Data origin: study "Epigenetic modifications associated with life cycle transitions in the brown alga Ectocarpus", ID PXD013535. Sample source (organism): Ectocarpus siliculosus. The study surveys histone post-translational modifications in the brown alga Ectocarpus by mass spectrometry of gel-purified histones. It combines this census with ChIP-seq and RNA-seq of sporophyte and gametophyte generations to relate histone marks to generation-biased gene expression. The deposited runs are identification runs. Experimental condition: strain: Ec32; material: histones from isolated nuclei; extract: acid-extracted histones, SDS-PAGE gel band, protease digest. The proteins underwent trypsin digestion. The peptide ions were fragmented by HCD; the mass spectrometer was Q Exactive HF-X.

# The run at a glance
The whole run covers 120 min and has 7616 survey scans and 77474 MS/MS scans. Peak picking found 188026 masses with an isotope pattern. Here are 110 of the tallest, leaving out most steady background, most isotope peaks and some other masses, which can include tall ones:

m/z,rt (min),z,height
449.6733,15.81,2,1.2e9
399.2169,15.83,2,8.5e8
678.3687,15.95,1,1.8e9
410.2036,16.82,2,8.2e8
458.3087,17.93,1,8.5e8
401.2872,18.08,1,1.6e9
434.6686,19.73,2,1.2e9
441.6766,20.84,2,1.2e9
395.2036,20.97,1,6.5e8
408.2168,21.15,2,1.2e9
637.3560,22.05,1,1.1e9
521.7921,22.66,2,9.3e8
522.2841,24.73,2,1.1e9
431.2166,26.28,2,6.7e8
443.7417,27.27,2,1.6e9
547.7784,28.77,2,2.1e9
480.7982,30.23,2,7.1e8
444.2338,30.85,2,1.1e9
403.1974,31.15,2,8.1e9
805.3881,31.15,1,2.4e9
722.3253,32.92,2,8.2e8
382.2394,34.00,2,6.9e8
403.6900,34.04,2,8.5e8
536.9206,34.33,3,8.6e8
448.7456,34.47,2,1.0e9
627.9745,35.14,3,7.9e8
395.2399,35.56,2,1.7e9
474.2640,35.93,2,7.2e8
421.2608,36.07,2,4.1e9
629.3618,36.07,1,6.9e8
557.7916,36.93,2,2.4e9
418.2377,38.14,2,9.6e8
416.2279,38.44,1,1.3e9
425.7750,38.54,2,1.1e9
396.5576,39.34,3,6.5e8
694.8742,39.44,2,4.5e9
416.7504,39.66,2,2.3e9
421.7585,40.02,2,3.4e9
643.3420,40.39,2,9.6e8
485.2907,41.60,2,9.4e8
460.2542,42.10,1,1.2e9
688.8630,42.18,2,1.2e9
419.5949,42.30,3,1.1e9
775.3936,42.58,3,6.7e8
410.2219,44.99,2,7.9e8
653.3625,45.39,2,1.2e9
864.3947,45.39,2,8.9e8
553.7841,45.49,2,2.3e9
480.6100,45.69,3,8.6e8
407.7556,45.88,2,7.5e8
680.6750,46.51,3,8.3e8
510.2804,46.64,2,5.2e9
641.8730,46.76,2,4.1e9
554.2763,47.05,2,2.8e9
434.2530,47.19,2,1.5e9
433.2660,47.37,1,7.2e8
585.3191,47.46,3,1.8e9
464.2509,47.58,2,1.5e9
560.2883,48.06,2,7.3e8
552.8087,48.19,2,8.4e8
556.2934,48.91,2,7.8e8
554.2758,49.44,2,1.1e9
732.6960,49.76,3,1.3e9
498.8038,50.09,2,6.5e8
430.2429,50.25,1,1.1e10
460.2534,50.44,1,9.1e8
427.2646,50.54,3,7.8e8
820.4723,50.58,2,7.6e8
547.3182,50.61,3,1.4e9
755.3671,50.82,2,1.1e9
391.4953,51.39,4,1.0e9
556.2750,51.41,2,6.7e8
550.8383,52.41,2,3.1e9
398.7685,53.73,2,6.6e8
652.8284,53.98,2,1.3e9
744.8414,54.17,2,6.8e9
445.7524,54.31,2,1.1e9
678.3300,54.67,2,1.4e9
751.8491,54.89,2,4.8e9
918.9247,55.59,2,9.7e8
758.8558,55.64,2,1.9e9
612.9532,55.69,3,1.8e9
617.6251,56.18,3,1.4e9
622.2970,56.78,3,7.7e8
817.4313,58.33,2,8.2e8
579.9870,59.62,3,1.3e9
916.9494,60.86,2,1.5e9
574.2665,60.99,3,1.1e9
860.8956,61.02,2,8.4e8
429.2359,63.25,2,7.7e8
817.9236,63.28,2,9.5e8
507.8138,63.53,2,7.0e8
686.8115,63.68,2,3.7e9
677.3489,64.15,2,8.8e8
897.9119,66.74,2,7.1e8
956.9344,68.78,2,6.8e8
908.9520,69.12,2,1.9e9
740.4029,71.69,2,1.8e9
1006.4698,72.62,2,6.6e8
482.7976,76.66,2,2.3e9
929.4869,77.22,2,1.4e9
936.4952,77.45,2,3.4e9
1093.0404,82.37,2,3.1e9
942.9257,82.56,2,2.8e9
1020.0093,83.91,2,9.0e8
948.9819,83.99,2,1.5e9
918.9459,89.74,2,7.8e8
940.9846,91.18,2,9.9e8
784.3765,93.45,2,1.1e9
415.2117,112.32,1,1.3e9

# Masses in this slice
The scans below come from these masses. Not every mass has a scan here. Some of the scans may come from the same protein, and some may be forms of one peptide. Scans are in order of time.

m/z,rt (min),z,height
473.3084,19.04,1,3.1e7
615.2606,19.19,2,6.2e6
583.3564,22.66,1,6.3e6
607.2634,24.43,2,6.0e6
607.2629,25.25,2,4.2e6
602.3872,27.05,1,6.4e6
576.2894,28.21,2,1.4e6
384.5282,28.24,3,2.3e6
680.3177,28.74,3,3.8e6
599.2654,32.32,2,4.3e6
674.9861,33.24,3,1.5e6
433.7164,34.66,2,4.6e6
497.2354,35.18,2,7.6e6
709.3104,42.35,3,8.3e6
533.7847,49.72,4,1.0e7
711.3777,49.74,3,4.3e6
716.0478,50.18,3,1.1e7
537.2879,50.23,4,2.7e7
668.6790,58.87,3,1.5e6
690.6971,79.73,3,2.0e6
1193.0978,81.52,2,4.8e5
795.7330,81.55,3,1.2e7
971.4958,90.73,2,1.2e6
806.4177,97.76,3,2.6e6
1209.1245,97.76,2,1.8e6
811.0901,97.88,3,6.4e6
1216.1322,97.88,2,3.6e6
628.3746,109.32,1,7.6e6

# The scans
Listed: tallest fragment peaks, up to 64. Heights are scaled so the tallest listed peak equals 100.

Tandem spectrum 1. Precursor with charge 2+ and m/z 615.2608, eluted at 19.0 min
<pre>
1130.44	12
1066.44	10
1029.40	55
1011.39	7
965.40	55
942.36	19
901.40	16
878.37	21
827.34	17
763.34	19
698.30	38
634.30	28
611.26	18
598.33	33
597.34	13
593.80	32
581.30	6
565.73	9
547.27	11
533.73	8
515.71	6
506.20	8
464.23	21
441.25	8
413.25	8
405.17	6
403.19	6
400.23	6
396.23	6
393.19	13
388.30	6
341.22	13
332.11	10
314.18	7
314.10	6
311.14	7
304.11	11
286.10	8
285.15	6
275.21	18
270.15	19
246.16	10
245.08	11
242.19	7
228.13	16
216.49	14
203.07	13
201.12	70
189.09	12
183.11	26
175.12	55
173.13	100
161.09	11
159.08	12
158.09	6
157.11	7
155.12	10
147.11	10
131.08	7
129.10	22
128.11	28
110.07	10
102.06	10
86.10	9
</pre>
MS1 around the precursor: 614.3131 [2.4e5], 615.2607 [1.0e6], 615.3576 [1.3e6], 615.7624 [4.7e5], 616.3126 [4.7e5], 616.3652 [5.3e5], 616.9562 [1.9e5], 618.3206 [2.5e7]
Match: VTSDESM(ox)AM(ox)AR
Match confidence: near certain
Source protein: Cysteine synthase (CYS, D7G5F6)
Fragment annotation:
- y1, 175.12
- y2, 246.16
- y3, 393.19
- y4, 464.23
- y5, 611.26
- y6, 698.30
- y7, 827.34
- y8, 942.36
- y9, 1029.40
- y10, 1130.44
- y10²⁺, 565.73
- b2, 201.12
- b4, 403.19
- y1-H2O, 157.11
- y1-NH3, 158.09
- y4-CH4SO, 400.23
- y5-CH4SO, 547.27
- y6-CH4SO, 634.30
- y7-CH4SO, 763.34
- y7-H2O²⁺, 405.17
- y8-CH4SO, 878.37
- y9-CH4SO, 965.40
- y9-H2O, 1011.39
- y9-H2O²⁺, 506.20
- y10-CH4SO, 1066.44
- y10-CH4SO²⁺, 533.73
- b2-H2O, 183.11
- b3-H2O, 270.15
- a2, 173.13
- internal TS-CO, 161.09
- internal TS, 189.09
- internal SD, 203.07
- internal DE, 245.08
- internal TSD-H2O, 286.10
- internal TSD, 304.11
- internal SDE-H2O, 314.10
- internal SDE, 332.11
- Imm-E, 102.06

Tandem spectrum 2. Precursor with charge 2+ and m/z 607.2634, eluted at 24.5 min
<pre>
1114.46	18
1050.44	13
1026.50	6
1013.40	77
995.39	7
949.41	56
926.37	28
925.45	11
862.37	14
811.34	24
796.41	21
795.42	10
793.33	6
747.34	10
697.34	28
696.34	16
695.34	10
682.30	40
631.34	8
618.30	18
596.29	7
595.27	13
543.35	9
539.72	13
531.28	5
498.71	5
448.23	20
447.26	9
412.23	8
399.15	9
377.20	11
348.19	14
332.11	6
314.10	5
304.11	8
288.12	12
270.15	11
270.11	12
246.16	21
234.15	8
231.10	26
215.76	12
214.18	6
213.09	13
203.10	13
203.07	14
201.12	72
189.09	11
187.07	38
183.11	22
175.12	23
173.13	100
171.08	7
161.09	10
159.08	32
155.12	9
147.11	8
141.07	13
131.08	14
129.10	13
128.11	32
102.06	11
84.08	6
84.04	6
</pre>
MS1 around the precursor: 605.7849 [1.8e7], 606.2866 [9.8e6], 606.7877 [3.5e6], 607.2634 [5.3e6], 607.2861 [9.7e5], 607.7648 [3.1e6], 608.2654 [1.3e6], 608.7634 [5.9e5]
Against scan 1, the neutral mass is about 15.99 Da lighter. Recurring here: that scan's b2, y1 and y2. Moved by the same mass: that scan's y3 to 377.20, y4 to 448.23, y5 to 595.27, y6 to 682.30, y7 to 811.34.
Match: VTSDESM(ox)AMAR
Match confidence: near certain
Source protein: Cysteine synthase (CYS, D7G5F6)
Fragment annotation:
- y1, 175.12
- y2, 246.16
- y3, 377.20
- y4, 448.23
- y5, 595.27
- y6, 682.30
- y7, 811.34
- y8, 926.37
- y9, 1013.40
- y10, 1114.46
- b2, 201.12
- y6-CH4SO, 618.30
- y7-CH4SO, 747.34
- y7-H2O, 793.33
- y8-CH4SO, 862.37
- y9-CH4SO, 949.41
- y9-H2O, 995.39
- b2-H2O, 183.11
- b3-H2O, 270.15
- a2, 173.13
- internal TS-CO, 161.09
- internal TS-H2O, 171.08
- internal TS, 189.09
- internal SD, 203.07
- internal TSD, 304.11
- internal SDE-H2O, 314.10
- internal SDE, 332.11
- Imm-E-H2O, 84.04
- Imm-E, 102.06
Likely co-fragmented peptide: GETEVTM(ox)VNSK (2+, m/z 605.78): y1 147.11, b2 187.07, y2 234.15, b3 288.12, y3 348.19, y4 447.26, y6 695.34

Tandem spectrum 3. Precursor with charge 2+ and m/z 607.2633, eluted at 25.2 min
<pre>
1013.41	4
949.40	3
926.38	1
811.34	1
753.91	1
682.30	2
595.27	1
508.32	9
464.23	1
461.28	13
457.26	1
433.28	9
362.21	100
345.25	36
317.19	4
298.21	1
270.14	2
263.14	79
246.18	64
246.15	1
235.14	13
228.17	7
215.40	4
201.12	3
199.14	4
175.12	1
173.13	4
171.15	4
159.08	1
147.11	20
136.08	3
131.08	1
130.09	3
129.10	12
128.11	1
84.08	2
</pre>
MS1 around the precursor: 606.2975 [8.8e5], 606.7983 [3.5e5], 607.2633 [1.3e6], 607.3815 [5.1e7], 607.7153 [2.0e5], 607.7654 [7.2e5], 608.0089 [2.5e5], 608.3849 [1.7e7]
The same precursor as scan 2. A modification may sit on another residue here, which would move the fragments between the two sites. Shared peaks include scan 2's b2, y1, y5, y6, y7 and y9.
Match: VTSDESMAM(ox)AR
Match confidence: very likely
Source protein: Cysteine synthase (CYS, D7G5F6)
Fragment annotation:
- y1, 175.12
- y4, 464.23
- y5, 595.27
- y6, 682.30
- y7, 811.34
- y9, 1013.41
- b2, 201.12
- y9-CH4SO, 949.40
- b3-H2O, 270.14
- a2, 173.13

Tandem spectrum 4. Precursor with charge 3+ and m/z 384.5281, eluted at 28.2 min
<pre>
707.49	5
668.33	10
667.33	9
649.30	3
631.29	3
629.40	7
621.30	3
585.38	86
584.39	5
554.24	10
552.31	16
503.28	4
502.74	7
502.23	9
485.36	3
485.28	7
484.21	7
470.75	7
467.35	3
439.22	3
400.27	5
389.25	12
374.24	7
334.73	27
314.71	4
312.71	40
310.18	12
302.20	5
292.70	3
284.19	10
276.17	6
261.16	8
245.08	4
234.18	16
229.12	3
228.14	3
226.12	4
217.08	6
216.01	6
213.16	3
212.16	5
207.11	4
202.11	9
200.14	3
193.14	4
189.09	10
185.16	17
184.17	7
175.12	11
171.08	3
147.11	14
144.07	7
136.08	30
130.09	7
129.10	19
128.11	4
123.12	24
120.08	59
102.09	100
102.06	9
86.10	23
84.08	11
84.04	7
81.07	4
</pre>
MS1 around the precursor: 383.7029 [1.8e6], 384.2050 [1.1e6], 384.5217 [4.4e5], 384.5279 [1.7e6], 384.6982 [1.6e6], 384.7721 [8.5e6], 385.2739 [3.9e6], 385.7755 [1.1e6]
Match: ERESFELNK
Match confidence: near certain
Source protein: Uncharacterized protein (Esi_0076_0029, D8LSP4)
Fragment annotation:
- y1, 147.11
- y2, 261.16
- y3, 374.24
- y4, 503.28
- b4, 502.23
- b5, 649.30
- y1-H2O, 129.10
- y1-NH3, 130.09
- y4-H2O, 485.28
- b4-H2O, 484.21
- b5-H2O, 631.29
- a1, 102.06
- a5, 621.30
- Imm-E-H2O, 84.04
- Imm-K-NH3, 84.08
- Imm-L/I, 86.10
- Imm-F, 120.08

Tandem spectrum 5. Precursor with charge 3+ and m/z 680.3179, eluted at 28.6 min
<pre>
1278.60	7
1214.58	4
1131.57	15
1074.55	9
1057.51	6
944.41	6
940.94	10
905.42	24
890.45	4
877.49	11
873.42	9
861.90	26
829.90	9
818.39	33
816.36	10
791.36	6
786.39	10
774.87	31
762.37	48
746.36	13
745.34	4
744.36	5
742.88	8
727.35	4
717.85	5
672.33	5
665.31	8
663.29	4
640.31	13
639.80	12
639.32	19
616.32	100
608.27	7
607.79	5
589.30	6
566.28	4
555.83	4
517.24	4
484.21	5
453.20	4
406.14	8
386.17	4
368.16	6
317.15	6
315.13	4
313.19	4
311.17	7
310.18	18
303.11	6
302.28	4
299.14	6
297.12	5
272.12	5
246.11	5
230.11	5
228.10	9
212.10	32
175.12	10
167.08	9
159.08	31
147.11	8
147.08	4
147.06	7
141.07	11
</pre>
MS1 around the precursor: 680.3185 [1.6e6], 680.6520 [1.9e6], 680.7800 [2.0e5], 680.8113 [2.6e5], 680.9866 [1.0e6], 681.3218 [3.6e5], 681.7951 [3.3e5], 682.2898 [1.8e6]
Match: ASASSSGGGVM(ox)GPSKPPEEYK
Match confidence: near certain
Source protein: Uncharacterized protein (Esi_0076_0029, D8LSP4)
Fragment annotation:
- y1, 147.11
- y2, 310.18
- y5, 665.31
- y6, 762.37
- y7, 890.45
- y9, 1074.55
- y10, 1131.57
- y10²⁺, 566.28
- y11, 1278.60
- y11²⁺, 639.80
- y13²⁺, 717.85
- y14²⁺, 746.36
- y15²⁺, 774.87
- y16²⁺, 818.39
- y17²⁺, 861.90
- y18²⁺, 905.42
- y19²⁺, 940.94
- b2, 159.08
- b3, 230.11
- b4, 317.15
- y2-NH3²⁺, 147.08
- y6-NH3, 745.34
- y9-NH3, 1057.51
- y15-CH4SO²⁺, 742.88
- y16-CH4SO²⁺, 786.39
- y17-CH4SO²⁺, 829.90
- y18-CH4SO²⁺, 873.42
- b2-H2O, 141.07
- b3-H2O, 212.10
- b4-H2O, 299.14
- b5-H2O, 386.17
- internal SAS-H2O, 228.10
- internal SAS, 246.11
- internal PSK, 313.19
- internal PPEE, 453.20

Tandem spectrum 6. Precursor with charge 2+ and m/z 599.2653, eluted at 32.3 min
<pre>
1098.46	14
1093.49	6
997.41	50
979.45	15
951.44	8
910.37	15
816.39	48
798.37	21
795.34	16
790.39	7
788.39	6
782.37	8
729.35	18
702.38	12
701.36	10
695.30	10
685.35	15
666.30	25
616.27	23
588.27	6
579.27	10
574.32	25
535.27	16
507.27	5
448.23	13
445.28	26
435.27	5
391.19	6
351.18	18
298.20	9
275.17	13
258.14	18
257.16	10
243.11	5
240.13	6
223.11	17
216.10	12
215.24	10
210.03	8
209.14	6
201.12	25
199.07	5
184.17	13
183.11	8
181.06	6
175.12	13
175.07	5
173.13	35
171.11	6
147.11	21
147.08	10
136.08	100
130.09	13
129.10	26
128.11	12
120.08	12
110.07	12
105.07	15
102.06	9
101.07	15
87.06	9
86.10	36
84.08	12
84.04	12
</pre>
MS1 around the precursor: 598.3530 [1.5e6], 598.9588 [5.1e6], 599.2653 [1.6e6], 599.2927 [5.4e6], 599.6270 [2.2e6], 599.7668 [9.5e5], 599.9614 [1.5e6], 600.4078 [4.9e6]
Against scan 3, this peptide measures about 16.00 Da lighter. The peaks in common include that scan's b2 and y1. Shifted by that mass: that scan's y4 to 448.23, y5 to 579.27, y6 to 666.30, y7 to 795.34, y9 to 997.41.
Match: VTSDESMAMAR
Match confidence: near certain
Source protein: Cysteine synthase (CYS, D7G5F6)
Fragment annotation:
- y1, 175.12
- y4, 448.23
- y5, 579.27
- y6, 666.30
- y7, 795.34
- y8, 910.37
- y9, 997.41
- y10, 1098.46
- b2, 201.12
- b2-H2O, 183.11
- a2, 173.13
- Imm-E-H2O, 84.04
- Imm-E, 102.06
Likely co-fragmented peptide: SQDREISYNQEGLQK (3+, m/z 598.96): y1 147.11, b2 216.10, y2 275.17, y4 445.28, y5 574.32, b5 616.27, y6 702.38, b6 729.35, b8 979.45, b9 1093.49

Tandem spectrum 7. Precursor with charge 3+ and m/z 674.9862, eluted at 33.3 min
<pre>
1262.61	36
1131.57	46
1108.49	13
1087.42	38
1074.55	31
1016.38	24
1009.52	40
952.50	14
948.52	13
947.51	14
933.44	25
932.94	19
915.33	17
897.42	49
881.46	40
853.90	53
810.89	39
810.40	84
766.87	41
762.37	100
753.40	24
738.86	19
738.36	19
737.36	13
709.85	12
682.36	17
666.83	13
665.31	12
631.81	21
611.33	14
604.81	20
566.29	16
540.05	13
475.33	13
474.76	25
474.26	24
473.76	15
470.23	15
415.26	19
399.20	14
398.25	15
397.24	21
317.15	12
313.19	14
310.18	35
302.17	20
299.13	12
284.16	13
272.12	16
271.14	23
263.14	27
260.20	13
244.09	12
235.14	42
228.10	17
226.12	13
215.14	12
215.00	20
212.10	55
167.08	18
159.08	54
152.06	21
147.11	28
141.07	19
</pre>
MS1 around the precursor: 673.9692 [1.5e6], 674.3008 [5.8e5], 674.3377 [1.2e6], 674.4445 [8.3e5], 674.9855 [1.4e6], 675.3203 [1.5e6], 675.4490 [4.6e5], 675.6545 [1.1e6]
Relative to scan 5, this peptide measures about 16.00 Da lighter. Shared peaks include that scan's b4, y1, y2, y5, y6, y9, y10 and y10²⁺. Moved by the same mass, divided by the ion's charge: scan 5's y11 to 1262.61, y11²⁺ to 631.81, y13²⁺ to 709.85, y14²⁺ to 738.36, y15²⁺ to 766.87.
Match: ASASSSGGGVMGPSKPPEEYK
Match confidence: near certain
Source protein: Uncharacterized protein (Esi_0076_0029, D8LSP4)
Fragment annotation:
- y1, 147.11
- y2, 310.18
- y5, 665.31
- y6, 762.37
- y9, 1074.55
- y10, 1131.57
- y10²⁺, 566.29
- y11, 1262.61
- y11²⁺, 631.81
- y13²⁺, 709.85
- y14²⁺, 738.36
- y15²⁺, 766.87
- y17²⁺, 853.90
- y18²⁺, 897.42
- y19²⁺, 932.94
- b2, 159.08
- b4, 317.15
- b2-H2O, 141.07
- b3-H2O, 212.10
- b4-H2O, 299.13
- internal GGGV, 271.14
- internal PSK, 313.19
- y14²⁺ 13C, 738.86
- y19²⁺ 13C, 933.44

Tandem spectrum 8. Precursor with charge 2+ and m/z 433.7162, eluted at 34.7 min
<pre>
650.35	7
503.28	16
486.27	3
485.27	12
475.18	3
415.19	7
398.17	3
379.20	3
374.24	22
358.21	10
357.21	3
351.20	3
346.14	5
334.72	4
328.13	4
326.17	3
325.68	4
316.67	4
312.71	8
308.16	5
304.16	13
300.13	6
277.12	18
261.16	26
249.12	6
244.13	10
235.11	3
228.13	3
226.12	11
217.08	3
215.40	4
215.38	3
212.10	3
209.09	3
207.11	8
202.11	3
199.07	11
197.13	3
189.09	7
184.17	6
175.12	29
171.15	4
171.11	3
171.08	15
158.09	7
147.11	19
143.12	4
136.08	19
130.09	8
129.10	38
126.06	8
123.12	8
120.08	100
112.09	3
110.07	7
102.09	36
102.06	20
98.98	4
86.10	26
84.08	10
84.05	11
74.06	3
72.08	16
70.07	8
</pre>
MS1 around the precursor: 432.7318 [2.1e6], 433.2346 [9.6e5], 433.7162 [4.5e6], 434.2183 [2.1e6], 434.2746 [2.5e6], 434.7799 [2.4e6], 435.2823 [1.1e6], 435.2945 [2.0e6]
Against scan 4, this peptide measures about 285.14 Da lighter. The peaks in common include that scan's y1, y2, y3 and y4. Shifted by that mass: scan 4's b4 to 217.08 (b2 here).
Match: ESFELNK
Match confidence: near certain
Source protein: Uncharacterized protein (Esi_0076_0029, D8LSP4)
Fragment annotation:
- y1, 147.11
- y2, 261.16
- y3, 374.24
- y4, 503.28
- y5, 650.35
- y5²⁺, 325.68
- b2, 217.08
- y1-H2O, 129.10
- y1-NH3, 130.09
- y2-NH3, 244.13
- y3-NH3, 357.21
- y4-H2O, 485.27
- y5-H2O²⁺, 316.67
- b2-H2O, 199.07
- b3-H2O, 346.14
- b4-H2O, 475.18
- a1, 102.06
- a2, 189.09
- internal SF-CO, 207.11
- internal LN, 228.13
- internal SF, 235.11
- internal FE-CO, 249.12
- internal FE, 277.12
- Imm-E-H2O, 84.05
- Imm-K-NH3, 84.08
- Imm-L/I, 86.10
- Imm-F, 120.08

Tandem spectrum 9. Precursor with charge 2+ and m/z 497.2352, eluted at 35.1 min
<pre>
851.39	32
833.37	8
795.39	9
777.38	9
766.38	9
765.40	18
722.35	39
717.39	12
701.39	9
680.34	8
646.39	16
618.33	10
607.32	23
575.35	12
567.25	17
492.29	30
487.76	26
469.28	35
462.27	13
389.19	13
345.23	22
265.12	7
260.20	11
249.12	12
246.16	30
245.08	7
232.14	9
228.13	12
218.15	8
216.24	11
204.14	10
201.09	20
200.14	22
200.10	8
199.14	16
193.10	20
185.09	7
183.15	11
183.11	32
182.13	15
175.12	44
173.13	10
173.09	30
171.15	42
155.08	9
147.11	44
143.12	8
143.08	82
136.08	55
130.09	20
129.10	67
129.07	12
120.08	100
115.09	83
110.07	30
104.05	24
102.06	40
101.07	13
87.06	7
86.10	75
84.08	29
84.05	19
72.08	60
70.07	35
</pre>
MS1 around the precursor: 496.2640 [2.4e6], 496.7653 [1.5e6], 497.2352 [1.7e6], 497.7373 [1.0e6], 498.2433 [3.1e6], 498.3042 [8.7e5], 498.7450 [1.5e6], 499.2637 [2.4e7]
Match: AAEDDFVAR
Match confidence: near certain
Source protein: Uncharacterized protein (Esi_0076_0029, D8LSP4)
Fragment annotation:
- y1, 175.12
- y2, 246.16
- y3, 345.23
- y4, 492.29
- y5, 607.32
- y6, 722.35
- y7, 851.39
- b2, 143.08
- y7-H2O, 833.37
- a2, 115.09
- Imm-V, 72.08
- Imm-E-H2O, 84.05
- Imm-E, 102.06
- Imm-F, 120.08

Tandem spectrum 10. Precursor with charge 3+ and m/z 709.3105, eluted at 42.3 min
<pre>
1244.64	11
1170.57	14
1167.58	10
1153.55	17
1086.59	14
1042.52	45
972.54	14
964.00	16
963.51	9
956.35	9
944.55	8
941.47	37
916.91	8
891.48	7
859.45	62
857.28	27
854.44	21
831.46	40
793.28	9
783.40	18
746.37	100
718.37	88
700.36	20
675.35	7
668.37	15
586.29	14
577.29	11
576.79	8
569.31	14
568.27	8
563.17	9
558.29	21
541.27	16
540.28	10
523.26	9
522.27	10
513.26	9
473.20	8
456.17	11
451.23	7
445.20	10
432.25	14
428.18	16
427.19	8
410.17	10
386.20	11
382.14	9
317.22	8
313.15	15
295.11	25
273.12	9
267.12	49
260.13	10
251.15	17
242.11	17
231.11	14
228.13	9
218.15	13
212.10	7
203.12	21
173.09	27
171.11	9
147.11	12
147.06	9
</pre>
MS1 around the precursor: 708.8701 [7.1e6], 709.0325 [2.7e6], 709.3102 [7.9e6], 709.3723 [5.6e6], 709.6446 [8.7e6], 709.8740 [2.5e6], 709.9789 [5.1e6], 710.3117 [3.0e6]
Match: not identified

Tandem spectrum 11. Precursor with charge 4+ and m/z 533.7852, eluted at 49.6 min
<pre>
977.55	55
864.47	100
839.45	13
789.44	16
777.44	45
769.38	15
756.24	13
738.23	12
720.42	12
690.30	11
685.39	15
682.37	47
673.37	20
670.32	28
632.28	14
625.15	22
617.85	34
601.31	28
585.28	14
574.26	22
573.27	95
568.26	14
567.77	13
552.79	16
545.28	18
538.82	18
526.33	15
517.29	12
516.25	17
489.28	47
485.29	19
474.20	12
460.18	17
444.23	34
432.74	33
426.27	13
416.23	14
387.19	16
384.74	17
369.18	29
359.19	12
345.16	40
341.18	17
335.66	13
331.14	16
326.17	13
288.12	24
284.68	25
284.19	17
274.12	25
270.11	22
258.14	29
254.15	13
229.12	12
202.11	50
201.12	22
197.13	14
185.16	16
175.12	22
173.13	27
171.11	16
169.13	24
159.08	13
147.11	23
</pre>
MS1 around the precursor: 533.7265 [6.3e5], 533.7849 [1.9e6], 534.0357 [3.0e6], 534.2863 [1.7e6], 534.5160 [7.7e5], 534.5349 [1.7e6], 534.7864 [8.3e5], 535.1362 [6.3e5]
Match: LC(cam)AVEPVESAVLSGGKPGPHK
Match confidence: near certain
Source protein: Cysteine synthase (CYS, D7G5F6)
Fragment annotation:
- y1, 147.11
- y7, 720.42
- y8, 777.44
- y9, 864.47
- y9²⁺, 432.74
- y10, 977.55
- y10²⁺, 489.28
- y11²⁺, 538.82
- y13²⁺, 617.85
- y14²⁺, 682.37
- b2, 274.12
- b3, 345.16
- b4, 444.23
- b5, 573.27
- b6, 670.32
- b7, 769.38
- y14-H2O²⁺, 673.37
- a4, 416.23
- a5, 545.28
- internal SA, 159.08
- internal PV-CO, 169.13
- internal AV, 171.11
- internal LS-CO, 173.13
- internal PV, 197.13
- internal LS, 201.12
- internal VE, 229.12
- internal SAV, 258.14
- internal ESA-H2O, 270.11
- internal ESA, 288.12
- internal VEP, 326.17
- internal C(cam)AV, 331.14
- internal VESA, 387.19
- internal C(cam)AVE, 460.18

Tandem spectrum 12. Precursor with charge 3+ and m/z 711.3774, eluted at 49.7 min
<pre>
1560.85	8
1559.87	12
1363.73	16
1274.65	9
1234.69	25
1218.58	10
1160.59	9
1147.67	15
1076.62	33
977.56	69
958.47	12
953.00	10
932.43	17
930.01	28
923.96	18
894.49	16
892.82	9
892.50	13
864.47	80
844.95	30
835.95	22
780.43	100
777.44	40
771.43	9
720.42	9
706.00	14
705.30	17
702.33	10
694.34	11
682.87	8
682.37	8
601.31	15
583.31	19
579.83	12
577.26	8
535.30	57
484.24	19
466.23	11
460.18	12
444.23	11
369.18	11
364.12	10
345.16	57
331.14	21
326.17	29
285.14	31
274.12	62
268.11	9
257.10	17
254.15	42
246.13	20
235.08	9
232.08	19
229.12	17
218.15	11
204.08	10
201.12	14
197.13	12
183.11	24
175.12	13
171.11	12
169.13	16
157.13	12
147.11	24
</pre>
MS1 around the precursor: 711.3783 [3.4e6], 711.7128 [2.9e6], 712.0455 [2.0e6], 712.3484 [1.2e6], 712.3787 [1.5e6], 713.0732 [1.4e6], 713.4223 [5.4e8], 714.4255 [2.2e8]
The same neutral mass as scan 11, in a different charge state and at about the same time. Shared peaks include that scan's b3, b4, y1, y7, y8, y9, y10 and y14²⁺.
Match: LC(cam)AVEPVESAVLSGGKPGPHK
Match confidence: near certain
Source protein: Cysteine synthase (CYS, D7G5F6)
Fragment annotation:
- y1, 147.11
- y5, 535.30
- y7, 720.42
- y8, 777.44
- y9, 864.47
- y10, 977.56
- y11, 1076.62
- y12, 1147.67
- y13, 1234.69
- y14, 1363.73
- y14²⁺, 682.37
- y16, 1559.87
- y16²⁺, 780.43
- y17²⁺, 844.95
- y18²⁺, 894.49
- y19²⁺, 930.01
- b2, 274.12
- b3, 345.16
- b4, 444.23
- y16-H2O²⁺, 771.43
- y17-H2O²⁺, 835.95
- a2, 246.13
- internal PV-CO, 169.13
- internal AV, 171.11
- internal LS-H2O, 183.11
- internal PV, 197.13
- internal LS, 201.12
- internal C(cam)A-CO, 204.08
- internal VE, 229.12
- internal C(cam)A, 232.08
- internal VEP, 326.17
- internal C(cam)AV, 331.14
- internal C(cam)AVE, 460.18
- internal PVESA, 484.24
- internal PVESAV, 583.31
- y14²⁺ 13C, 682.87

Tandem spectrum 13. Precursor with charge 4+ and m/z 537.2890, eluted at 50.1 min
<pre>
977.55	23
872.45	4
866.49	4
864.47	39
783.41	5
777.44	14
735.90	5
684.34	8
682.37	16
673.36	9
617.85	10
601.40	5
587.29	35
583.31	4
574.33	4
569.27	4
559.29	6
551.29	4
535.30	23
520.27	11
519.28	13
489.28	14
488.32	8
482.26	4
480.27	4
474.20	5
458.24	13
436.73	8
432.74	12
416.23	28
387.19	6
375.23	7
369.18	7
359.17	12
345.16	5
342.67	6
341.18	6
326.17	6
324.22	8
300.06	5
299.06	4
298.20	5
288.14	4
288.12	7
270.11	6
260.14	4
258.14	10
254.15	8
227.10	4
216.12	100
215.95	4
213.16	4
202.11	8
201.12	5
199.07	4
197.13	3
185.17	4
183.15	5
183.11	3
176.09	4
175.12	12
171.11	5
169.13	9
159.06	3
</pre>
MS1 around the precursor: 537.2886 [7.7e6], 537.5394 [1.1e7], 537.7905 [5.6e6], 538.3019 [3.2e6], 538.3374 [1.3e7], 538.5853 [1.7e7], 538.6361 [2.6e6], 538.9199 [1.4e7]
Relative to scan 11, the neutral mass is about 14.02 Da heavier. The peaks in common include that scan's y8, y9, y9²⁺, y10, y10²⁺, y13²⁺ and y14²⁺. Moved by the same mass: scan 11's b2 to 288.14, b3 to 359.17, b4 to 458.24, b5 to 587.29, b6 to 684.34.
Match: LC(pam)AVEPVESAVLSGGKPGPHK
Match confidence: likely
Source protein: Cysteine synthase (CYS, D7G5F6), if the peptide is right
Fragment annotation:
- y5, 535.30
- y8, 777.44
- y9, 864.47
- y9²⁺, 432.74
- y10, 977.55
- y10²⁺, 489.28
- y12²⁺, 574.33
- y13²⁺, 617.85
- y14²⁺, 682.37
- b2, 288.14
- b3, 359.17
- b4, 458.24
- b5, 587.29
- b6, 684.34
- b7, 783.41
- y10-H2O²⁺, 480.27
- y14-H2O²⁺, 673.36
- b5-H2O, 569.27
- a2, 260.14
- a5, 559.29
- internal SAV, 258.14
- internal ESA-H2O, 270.11
- internal ESA, 288.12
- internal VEP, 326.17
- internal C(pam)AV, 345.16
- internal VESA, 387.19
- internal C(pam)AVE, 474.20
- internal PVESAV, 583.31

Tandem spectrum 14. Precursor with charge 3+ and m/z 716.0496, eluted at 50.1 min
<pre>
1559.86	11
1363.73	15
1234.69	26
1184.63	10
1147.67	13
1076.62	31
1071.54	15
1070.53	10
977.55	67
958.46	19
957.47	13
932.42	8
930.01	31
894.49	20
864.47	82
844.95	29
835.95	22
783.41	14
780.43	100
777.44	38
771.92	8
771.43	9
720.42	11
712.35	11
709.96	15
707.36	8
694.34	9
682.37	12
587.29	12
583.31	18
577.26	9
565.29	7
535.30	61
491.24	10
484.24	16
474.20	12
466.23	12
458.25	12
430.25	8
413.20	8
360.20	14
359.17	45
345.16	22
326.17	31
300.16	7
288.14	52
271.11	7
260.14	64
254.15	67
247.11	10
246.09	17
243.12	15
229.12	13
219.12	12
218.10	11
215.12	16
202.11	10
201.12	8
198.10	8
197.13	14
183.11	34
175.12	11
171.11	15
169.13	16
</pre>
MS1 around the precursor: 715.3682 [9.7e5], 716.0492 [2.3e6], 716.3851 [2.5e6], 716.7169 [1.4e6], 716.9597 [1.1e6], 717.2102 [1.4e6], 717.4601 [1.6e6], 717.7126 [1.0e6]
Relative to scan 11, this peptide measures about 14.02 Da heavier. Recurring here: that scan's y7, y8, y9, y10 and y14²⁺. Moved by the same mass: that scan's b2 to 288.14, b3 to 359.17, b4 to 458.25, b5 to 587.29, b7 to 783.41.
Match: LC(pam)AVEPVESAVLSGGKPGPHK
Match confidence: likely
Source protein: Cysteine synthase (CYS, D7G5F6), if the peptide is right
Fragment annotation:
- y5, 535.30
- y7, 720.42
- y8, 777.44
- y9, 864.47
- y10, 977.55
- y11, 1076.62
- y13, 1234.69
- y14, 1363.73
- y14²⁺, 682.37
- y16, 1559.86
- y16²⁺, 780.43
- y17²⁺, 844.95
- y18²⁺, 894.49
- y19²⁺, 930.01
- b2, 288.14
- b3, 359.17
- b4, 458.25
- b5, 587.29
- b7, 783.41
- b10, 1070.53
- y16-H2O²⁺, 771.43
- y16-NH3²⁺, 771.92
- y17-H2O²⁺, 835.95
- a2, 260.14
- a4, 430.25
- internal PV-CO, 169.13
- internal AV, 171.11
- internal LS-H2O, 183.11
- internal PV, 197.13
- internal LS, 201.12
- internal C(pam)A-CO, 218.10
- internal VE, 229.12
- internal C(pam)A, 246.09
- internal AVE, 300.16
- internal VEP, 326.17
- internal C(pam)AV, 345.16
- internal C(pam)AVE, 474.20
- internal PVESA, 484.24
- internal PVESAV, 583.31

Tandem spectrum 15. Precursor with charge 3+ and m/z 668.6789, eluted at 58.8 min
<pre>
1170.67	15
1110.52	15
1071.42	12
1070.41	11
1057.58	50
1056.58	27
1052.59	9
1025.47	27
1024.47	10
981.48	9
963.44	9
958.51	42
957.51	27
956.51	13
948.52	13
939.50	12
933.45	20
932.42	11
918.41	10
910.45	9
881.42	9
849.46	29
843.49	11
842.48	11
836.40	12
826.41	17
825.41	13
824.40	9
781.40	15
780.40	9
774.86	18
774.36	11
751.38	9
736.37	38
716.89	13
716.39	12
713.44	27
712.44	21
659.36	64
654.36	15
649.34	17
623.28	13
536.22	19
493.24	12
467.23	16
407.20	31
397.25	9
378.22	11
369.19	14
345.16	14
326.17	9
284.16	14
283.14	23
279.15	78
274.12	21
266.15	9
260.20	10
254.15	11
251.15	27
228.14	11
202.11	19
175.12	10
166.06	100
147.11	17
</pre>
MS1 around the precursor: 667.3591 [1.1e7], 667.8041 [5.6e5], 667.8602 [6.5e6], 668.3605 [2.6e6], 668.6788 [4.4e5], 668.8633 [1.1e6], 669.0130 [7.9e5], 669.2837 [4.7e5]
Against scan 12, this peptide measures about 128.10 Da lighter. Recurring here: that scan's b2 and b3. Moved by the same mass: scan 12's y5 to 407.20 (y4 here), y8 to 649.34 (y7 here), y9 to 736.37 (y8 here), y10 to 849.46 (y9 here), y11 to 948.52 (y10 here).
Match: LC(cam)AVEPVESAVLSGGKPGPH
Match confidence: very likely
Source protein: Cysteine synthase (CYS, D7G5F6)
Fragment annotation:
- y4, 407.20
- y7, 649.34
- y8, 736.37
- y9, 849.46
- y10, 948.52
- y15²⁺, 716.39
- b2, 274.12
- b3, 345.16
- b7-H2O, 751.38
- y15²⁺ 13C, 716.89

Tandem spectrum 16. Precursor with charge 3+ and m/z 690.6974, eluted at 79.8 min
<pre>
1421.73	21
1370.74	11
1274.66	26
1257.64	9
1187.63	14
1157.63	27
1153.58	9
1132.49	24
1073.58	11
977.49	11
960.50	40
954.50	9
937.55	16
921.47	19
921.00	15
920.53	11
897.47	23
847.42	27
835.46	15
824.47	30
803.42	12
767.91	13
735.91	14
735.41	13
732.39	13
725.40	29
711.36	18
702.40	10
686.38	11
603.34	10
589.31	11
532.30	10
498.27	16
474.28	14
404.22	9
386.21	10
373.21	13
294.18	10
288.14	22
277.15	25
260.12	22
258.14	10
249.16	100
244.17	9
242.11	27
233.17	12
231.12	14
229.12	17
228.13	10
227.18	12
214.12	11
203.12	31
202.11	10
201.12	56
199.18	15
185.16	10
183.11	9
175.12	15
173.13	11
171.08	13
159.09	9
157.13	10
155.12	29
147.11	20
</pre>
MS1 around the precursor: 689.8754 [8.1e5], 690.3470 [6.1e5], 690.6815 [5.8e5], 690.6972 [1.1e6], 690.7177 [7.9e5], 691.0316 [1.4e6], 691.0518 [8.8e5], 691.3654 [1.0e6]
Match: YLSTALFSNILDEAKEQK
Match confidence: near certain
Source protein: Cysteine synthase (CYS, D7G5F6)
Fragment annotation:
- y1, 147.11
- y3, 404.22
- y4, 532.30
- y5, 603.34
- y6, 732.39
- y7, 847.42
- y8, 960.50
- y9, 1073.58
- y10, 1187.63
- y11, 1274.66
- y12, 1421.73
- y12²⁺, 711.36
- y13²⁺, 767.91
- y14²⁺, 803.42
- y16²⁺, 897.47
- b2, 277.15
- y2-NH3, 258.14
- y3-H2O, 386.21
- y11-NH3, 1257.64
- a2, 249.16
- internal STA-H2O, 242.11
- internal STA, 260.12
- internal LSTA, 373.21
Likely co-fragmented peptide: DLSNRDSEGSALVNLGFFK (3+, m/z 690.35): b2 229.12, y2 294.18, y4 498.27, y6 725.40, y7 824.47, y8 937.55, b11 1132.49

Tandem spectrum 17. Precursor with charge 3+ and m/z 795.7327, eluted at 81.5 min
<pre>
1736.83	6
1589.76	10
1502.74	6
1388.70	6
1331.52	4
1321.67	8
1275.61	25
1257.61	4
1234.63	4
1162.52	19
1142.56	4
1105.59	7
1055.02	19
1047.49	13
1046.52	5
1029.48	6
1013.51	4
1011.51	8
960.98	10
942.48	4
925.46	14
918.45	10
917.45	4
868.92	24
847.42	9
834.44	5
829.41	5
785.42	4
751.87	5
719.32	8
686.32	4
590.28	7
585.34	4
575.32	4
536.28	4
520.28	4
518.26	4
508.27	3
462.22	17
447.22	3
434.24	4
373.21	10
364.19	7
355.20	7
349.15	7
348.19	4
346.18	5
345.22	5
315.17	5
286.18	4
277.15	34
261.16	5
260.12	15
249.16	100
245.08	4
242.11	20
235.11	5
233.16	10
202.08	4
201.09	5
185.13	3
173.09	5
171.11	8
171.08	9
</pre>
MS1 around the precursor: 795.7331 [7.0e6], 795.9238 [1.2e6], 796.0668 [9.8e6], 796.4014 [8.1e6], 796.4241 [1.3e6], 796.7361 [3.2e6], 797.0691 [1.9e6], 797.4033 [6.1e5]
Against scan 16, this peptide measures about 315.11 Da heavier. Recurring here: that scan's b2. Shifted by that mass: that scan's y1 to 462.22 (y4 here), y3 to 719.32 (y6 here), y4 to 847.42 (y7 here), y5 to 918.45 (y8 here), y6 to 1047.49 (y9 here).
Match: YLSTALFSNILDEAKEQKAED
Match confidence: near certain
Source protein: Cysteine synthase (CYS, D7G5F6)
Fragment annotation:
- y4, 462.22
- y5, 590.28
- y6, 719.32
- y7, 847.42
- y8, 918.45
- y9, 1047.49
- y10, 1162.52
- y11, 1275.61
- y12, 1388.70
- y13, 1502.74
- y13²⁺, 751.87
- y14, 1589.76
- y15, 1736.83
- y15²⁺, 868.92
- y16²⁺, 925.46
- y17²⁺, 960.98
- y18²⁺, 1011.51
- y19²⁺, 1055.02
- b2, 277.15
- b3, 364.19
- b5, 536.28
- y2-H2O, 245.08
- y7-H2O, 829.41
- y9-H2O, 1029.48
- y19-NH3²⁺, 1046.52
- b3-H2O, 346.18
- b4-H2O, 447.22
- b5-H2O, 518.26
- b12-NH3, 1321.67
- a2, 249.16
- a5, 508.27
- internal TA, 173.09
- internal AL, 185.13
- internal EA, 201.09
- internal SN, 202.08
- internal LF-CO, 233.16
- internal FS, 235.11
- internal STA-H2O, 242.11
- internal STA, 260.12
- internal LF, 261.16
- internal TAL, 286.18
- internal SNI, 315.17
- internal LFS, 348.19
- internal FSN, 349.15
- internal LSTA, 373.21

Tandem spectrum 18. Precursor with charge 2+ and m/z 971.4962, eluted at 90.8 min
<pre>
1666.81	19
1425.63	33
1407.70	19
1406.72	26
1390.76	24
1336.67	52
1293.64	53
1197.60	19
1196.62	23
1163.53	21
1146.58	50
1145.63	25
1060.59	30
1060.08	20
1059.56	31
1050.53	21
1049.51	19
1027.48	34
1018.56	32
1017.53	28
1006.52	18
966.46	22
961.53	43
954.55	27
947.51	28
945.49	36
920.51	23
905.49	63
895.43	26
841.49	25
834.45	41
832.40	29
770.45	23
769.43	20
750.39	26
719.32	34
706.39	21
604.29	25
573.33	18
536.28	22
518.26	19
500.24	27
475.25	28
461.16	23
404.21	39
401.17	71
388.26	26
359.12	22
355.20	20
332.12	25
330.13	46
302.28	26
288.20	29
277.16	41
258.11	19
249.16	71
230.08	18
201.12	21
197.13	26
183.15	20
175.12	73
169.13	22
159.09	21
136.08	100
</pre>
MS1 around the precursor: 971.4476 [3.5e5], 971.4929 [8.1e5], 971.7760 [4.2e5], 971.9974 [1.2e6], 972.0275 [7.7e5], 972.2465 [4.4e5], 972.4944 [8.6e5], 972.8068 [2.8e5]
Compared with scan 16, the neutral mass is about 128.09 Da lighter. Recurring here: scan 16's b2. Moved by the same mass: scan 16's y4 to 404.21 (y3 here), y5 to 475.25 (y4 here), y6 to 604.29 (y5 here), y7 to 719.32 (y6 here), y8 to 832.40 (y7 here).
Match: YLSTALFSNILDEAKEQ
Match confidence: near certain
Source protein: Cysteine synthase (CYS, D7G5F6)
Fragment annotation:
- y3, 404.21
- y4, 475.25
- y5, 604.29
- y6, 719.32
- y7, 832.40
- y8, 945.49
- y10, 1146.58
- y11, 1293.64
- y12, 1406.72
- b2, 277.16
- b5, 536.28
- y2-H2O, 258.11
- b5-H2O, 518.26
- a2, 249.16
- Imm-Y, 136.08

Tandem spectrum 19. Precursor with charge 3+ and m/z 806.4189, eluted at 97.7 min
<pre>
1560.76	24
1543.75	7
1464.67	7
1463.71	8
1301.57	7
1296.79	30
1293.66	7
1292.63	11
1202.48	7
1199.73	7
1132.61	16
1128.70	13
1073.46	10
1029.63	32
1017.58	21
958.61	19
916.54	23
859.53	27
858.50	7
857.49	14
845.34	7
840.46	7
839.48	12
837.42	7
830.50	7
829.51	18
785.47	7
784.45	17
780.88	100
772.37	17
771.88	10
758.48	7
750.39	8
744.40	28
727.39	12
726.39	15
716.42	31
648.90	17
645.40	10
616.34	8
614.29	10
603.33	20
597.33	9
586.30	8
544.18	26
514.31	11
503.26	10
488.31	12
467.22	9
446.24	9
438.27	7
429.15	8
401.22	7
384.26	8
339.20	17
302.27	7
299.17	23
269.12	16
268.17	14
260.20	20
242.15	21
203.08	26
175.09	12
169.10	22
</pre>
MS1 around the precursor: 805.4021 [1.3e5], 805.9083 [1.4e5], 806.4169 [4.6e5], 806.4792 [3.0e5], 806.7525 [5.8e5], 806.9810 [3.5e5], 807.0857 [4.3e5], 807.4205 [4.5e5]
Match: IQGIGAGFIPGNC(cam)DTSLIDEVLK
Match confidence: near certain
Source protein: Cysteine synthase (CYS, D7G5F6)
Fragment annotation:
- y2, 260.20
- y4, 488.31
- y5, 603.33
- y6, 716.42
- y7, 829.51
- y8, 916.54
- y9, 1017.58
- y10, 1132.61
- y11, 1292.63
- y13, 1463.71
- y14, 1560.76
- y14²⁺, 780.88
- y15²⁺, 837.42
- b2, 242.15
- b3, 299.17
- b7, 597.33
- b8, 744.40
- b9, 857.49
- y14-H2O²⁺, 771.88
- y14-NH3²⁺, 772.37
- b8-H2O, 726.39
- b8-NH3, 727.39
- b9-H2O, 839.48
- b9-NH3, 840.46
- internal IPG, 268.17
- internal PGN, 269.12
- internal PGNC(cam), 429.15
- internal PGNC(cam)D, 544.18
Likely co-fragmented peptide: AMLPAVAVTLASLGAVK (2+, m/z 806.48): b2 203.08, y7 645.40, y9 859.53, y11 1029.63, y12 1128.70, y13 1199.73, y14 1296.79

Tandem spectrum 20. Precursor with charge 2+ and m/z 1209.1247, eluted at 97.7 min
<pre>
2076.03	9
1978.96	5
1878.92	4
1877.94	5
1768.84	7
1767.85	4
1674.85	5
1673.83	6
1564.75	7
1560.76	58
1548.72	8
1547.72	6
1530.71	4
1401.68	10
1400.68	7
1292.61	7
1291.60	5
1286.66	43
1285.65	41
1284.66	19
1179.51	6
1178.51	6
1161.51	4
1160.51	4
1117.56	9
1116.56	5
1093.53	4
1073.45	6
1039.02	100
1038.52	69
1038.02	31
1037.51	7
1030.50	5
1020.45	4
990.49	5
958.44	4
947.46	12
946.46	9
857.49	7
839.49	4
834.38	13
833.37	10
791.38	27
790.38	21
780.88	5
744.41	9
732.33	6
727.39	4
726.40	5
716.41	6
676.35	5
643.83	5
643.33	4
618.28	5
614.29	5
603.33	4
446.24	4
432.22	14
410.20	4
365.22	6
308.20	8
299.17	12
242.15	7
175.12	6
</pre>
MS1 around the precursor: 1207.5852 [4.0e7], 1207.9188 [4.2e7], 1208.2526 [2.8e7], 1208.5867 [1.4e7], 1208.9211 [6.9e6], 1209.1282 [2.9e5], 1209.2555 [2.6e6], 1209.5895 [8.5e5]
Same neutral mass as scan 19, in a different charge state and at about the same time. Shared peaks include that scan's b2, b3, b8, b9, y5, y6, y14 and y14²⁺.
Match: IQGIGAGFIPGNC(cam)DTSLIDEVLK
Match confidence: very likely
Source protein: Cysteine synthase (CYS, D7G5F6)
Fragment annotation:
- y5, 603.33
- y6, 716.41
- y14, 1560.76
- y14²⁺, 780.88
- y15, 1673.83
- y17, 1877.94
- b2, 242.15
- b3, 299.17
- b8, 744.41
- b9, 857.49
- b13, 1285.65
- b14, 1400.68
- b8-H2O, 726.40
- b8-NH3, 727.39
- b9-H2O, 839.49
- b13 13C, 1286.66
- b14 13C, 1401.68

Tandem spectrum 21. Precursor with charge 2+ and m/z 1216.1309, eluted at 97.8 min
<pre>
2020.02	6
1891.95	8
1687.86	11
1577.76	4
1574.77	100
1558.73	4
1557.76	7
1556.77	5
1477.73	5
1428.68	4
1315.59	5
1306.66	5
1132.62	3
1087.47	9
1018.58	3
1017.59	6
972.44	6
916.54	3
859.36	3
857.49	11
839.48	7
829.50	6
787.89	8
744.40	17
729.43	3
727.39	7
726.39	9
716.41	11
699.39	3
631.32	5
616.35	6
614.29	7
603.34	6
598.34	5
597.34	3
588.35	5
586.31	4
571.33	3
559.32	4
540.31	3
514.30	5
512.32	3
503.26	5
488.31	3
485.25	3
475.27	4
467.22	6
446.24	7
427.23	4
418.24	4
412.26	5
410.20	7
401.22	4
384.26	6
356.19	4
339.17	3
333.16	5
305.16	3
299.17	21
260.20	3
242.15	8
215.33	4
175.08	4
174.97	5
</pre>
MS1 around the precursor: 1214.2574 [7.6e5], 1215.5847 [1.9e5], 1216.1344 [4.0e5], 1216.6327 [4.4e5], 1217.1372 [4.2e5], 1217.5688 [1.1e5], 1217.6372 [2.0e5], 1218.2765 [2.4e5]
Compared with scan 19, the neutral mass is about 14.01 Da heavier. Recurring here: that scan's b9, y2, y4, y5, y6, y7, y8 and y10. Shifted by that mass, divided by the ion's charge: that scan's y11 to 1306.66, y13 to 1477.73, y14 to 1574.77, y14²⁺ to 787.89.
Match: IQGIGAGFIPGNC(pam)DTSLIDEVLK
Match confidence: very likely
Source protein: Cysteine synthase (CYS, D7G5F6)
Fragment annotation:
- y2, 260.20
- y4, 488.31
- y5, 603.34
- y6, 716.41
- y7, 829.50
- y8, 916.54
- y10, 1132.62
- y11, 1306.66
- y13, 1477.73
- y14, 1574.77
- y14²⁺, 787.89
- y15, 1687.86
- y17, 1891.95
- y19, 2020.02
- b2, 242.15
- b3, 299.17
- b4, 412.26
- b6, 540.31
- b7, 597.34
- b8, 744.40
- b9, 857.49
- y5-NH3, 586.31
- y6-NH3, 699.39
- y14-H2O, 1556.77
- y14-NH3, 1557.76
- b8-H2O, 726.39
- b9-H2O, 839.48
- a4, 384.26
- a6, 512.32
- internal GAGF, 333.16
- internal QGIG, 356.19

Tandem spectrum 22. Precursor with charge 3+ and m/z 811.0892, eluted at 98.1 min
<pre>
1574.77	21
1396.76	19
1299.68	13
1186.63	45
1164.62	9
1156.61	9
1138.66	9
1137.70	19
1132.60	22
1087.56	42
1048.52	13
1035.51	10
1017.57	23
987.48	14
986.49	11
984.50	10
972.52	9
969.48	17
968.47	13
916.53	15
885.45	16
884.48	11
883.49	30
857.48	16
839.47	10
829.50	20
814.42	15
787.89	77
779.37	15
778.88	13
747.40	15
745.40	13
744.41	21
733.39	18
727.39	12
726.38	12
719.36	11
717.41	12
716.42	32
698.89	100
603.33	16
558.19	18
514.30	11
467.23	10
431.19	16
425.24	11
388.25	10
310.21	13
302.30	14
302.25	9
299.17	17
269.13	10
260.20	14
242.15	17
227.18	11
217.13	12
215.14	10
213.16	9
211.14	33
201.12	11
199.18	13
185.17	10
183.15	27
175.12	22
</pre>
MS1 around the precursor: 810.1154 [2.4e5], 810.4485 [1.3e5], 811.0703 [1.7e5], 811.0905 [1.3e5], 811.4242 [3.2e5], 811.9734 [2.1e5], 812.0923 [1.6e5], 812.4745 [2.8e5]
Same neutral mass as scan 21, in a different charge state and at about the same time. The peaks in common include scan 21's y2, y5, y6, y7, y8, y10, y14 and y14²⁺.
Match: IQGIGAGFIPGNC(pam)DTSLIDEVLK
Match confidence: likely
Source protein: Cysteine synthase (CYS, D7G5F6), if the peptide is right
Fragment annotation:
- y2, 260.20
- y5, 603.33
- y6, 716.42
- y7, 829.50
- y8, 916.53
- y9, 1017.57
- y10, 1132.60
- y14, 1574.77
- y14²⁺, 787.89
- b2, 242.15
- b3, 299.17
- b8, 744.41
- y14-H2O²⁺, 778.88
- y14-NH3²⁺, 779.37
- b8-H2O, 726.38
- b9-H2O, 839.47
- internal PGN, 269.13
- internal PGNC(pam)D, 558.19

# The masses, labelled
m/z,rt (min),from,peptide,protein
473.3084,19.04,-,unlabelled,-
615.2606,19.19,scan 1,VTSDESM(ox)AM(ox)AR,CYS
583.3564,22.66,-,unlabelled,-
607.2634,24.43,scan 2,VTSDESM(ox)AMAR,CYS
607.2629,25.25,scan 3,VTSDESMAM(ox)AR,CYS
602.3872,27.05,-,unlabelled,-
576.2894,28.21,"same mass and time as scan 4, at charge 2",ERESFELNK,Uncharacterized protein (D8LSP4)
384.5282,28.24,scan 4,ERESFELNK,Uncharacterized protein (D8LSP4)
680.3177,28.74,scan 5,ASASSSGGGVM(ox)GPSKPPEEYK,Uncharacterized protein (D8LSP4)
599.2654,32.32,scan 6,VTSDESMAMAR,CYS
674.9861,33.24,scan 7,ASASSSGGGVMGPSKPPEEYK,Uncharacterized protein (D8LSP4)
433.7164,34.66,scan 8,ESFELNK,Uncharacterized protein (D8LSP4)
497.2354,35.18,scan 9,AAEDDFVAR,Uncharacterized protein (D8LSP4)
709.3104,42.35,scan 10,unlabelled,-
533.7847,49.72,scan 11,LC(cam)AVEPVESAVLSGGKPGPHK,CYS
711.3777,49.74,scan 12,LC(cam)AVEPVESAVLSGGKPGPHK,CYS
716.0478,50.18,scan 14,LC(pam)AVEPVESAVLSGGKPGPHK (uncertain),"CYS, if the peptide is right"
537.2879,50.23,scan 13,LC(pam)AVEPVESAVLSGGKPGPHK (uncertain),"CYS, if the peptide is right"
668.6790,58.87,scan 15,LC(cam)AVEPVESAVLSGGKPGPH,CYS
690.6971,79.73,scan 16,YLSTALFSNILDEAKEQK,CYS
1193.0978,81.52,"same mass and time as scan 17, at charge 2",YLSTALFSNILDEAKEQKAED,CYS
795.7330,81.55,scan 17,YLSTALFSNILDEAKEQKAED,CYS
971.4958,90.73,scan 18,YLSTALFSNILDEAKEQ,CYS
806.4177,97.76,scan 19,IQGIGAGFIPGNC(cam)DTSLIDEVLK,CYS
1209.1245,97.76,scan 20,IQGIGAGFIPGNC(cam)DTSLIDEVLK,CYS
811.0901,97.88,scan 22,IQGIGAGFIPGNC(pam)DTSLIDEVLK (uncertain),"CYS, if the peptide is right"
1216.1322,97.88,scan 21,IQGIGAGFIPGNC(pam)DTSLIDEVLK,CYS
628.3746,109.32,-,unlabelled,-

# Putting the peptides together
- Scans 1, 2, 3, 6, 11, 12, 15, 16, 17, 18, 19, 20 and 21: 7 peptides of Cysteine synthase (CYS, D7G5F6). These scans cover residues 225-279 and 325-345 of its 345 residues. Scans 13, 14 and 22 may belong here too.
- Scans 4, 5, 7, 8 and 9: 4 peptides of Uncharacterized protein (Esi_0076_0029, D8LSP4). These scans cover residues 33-62 and 65-73 of its 143 residues.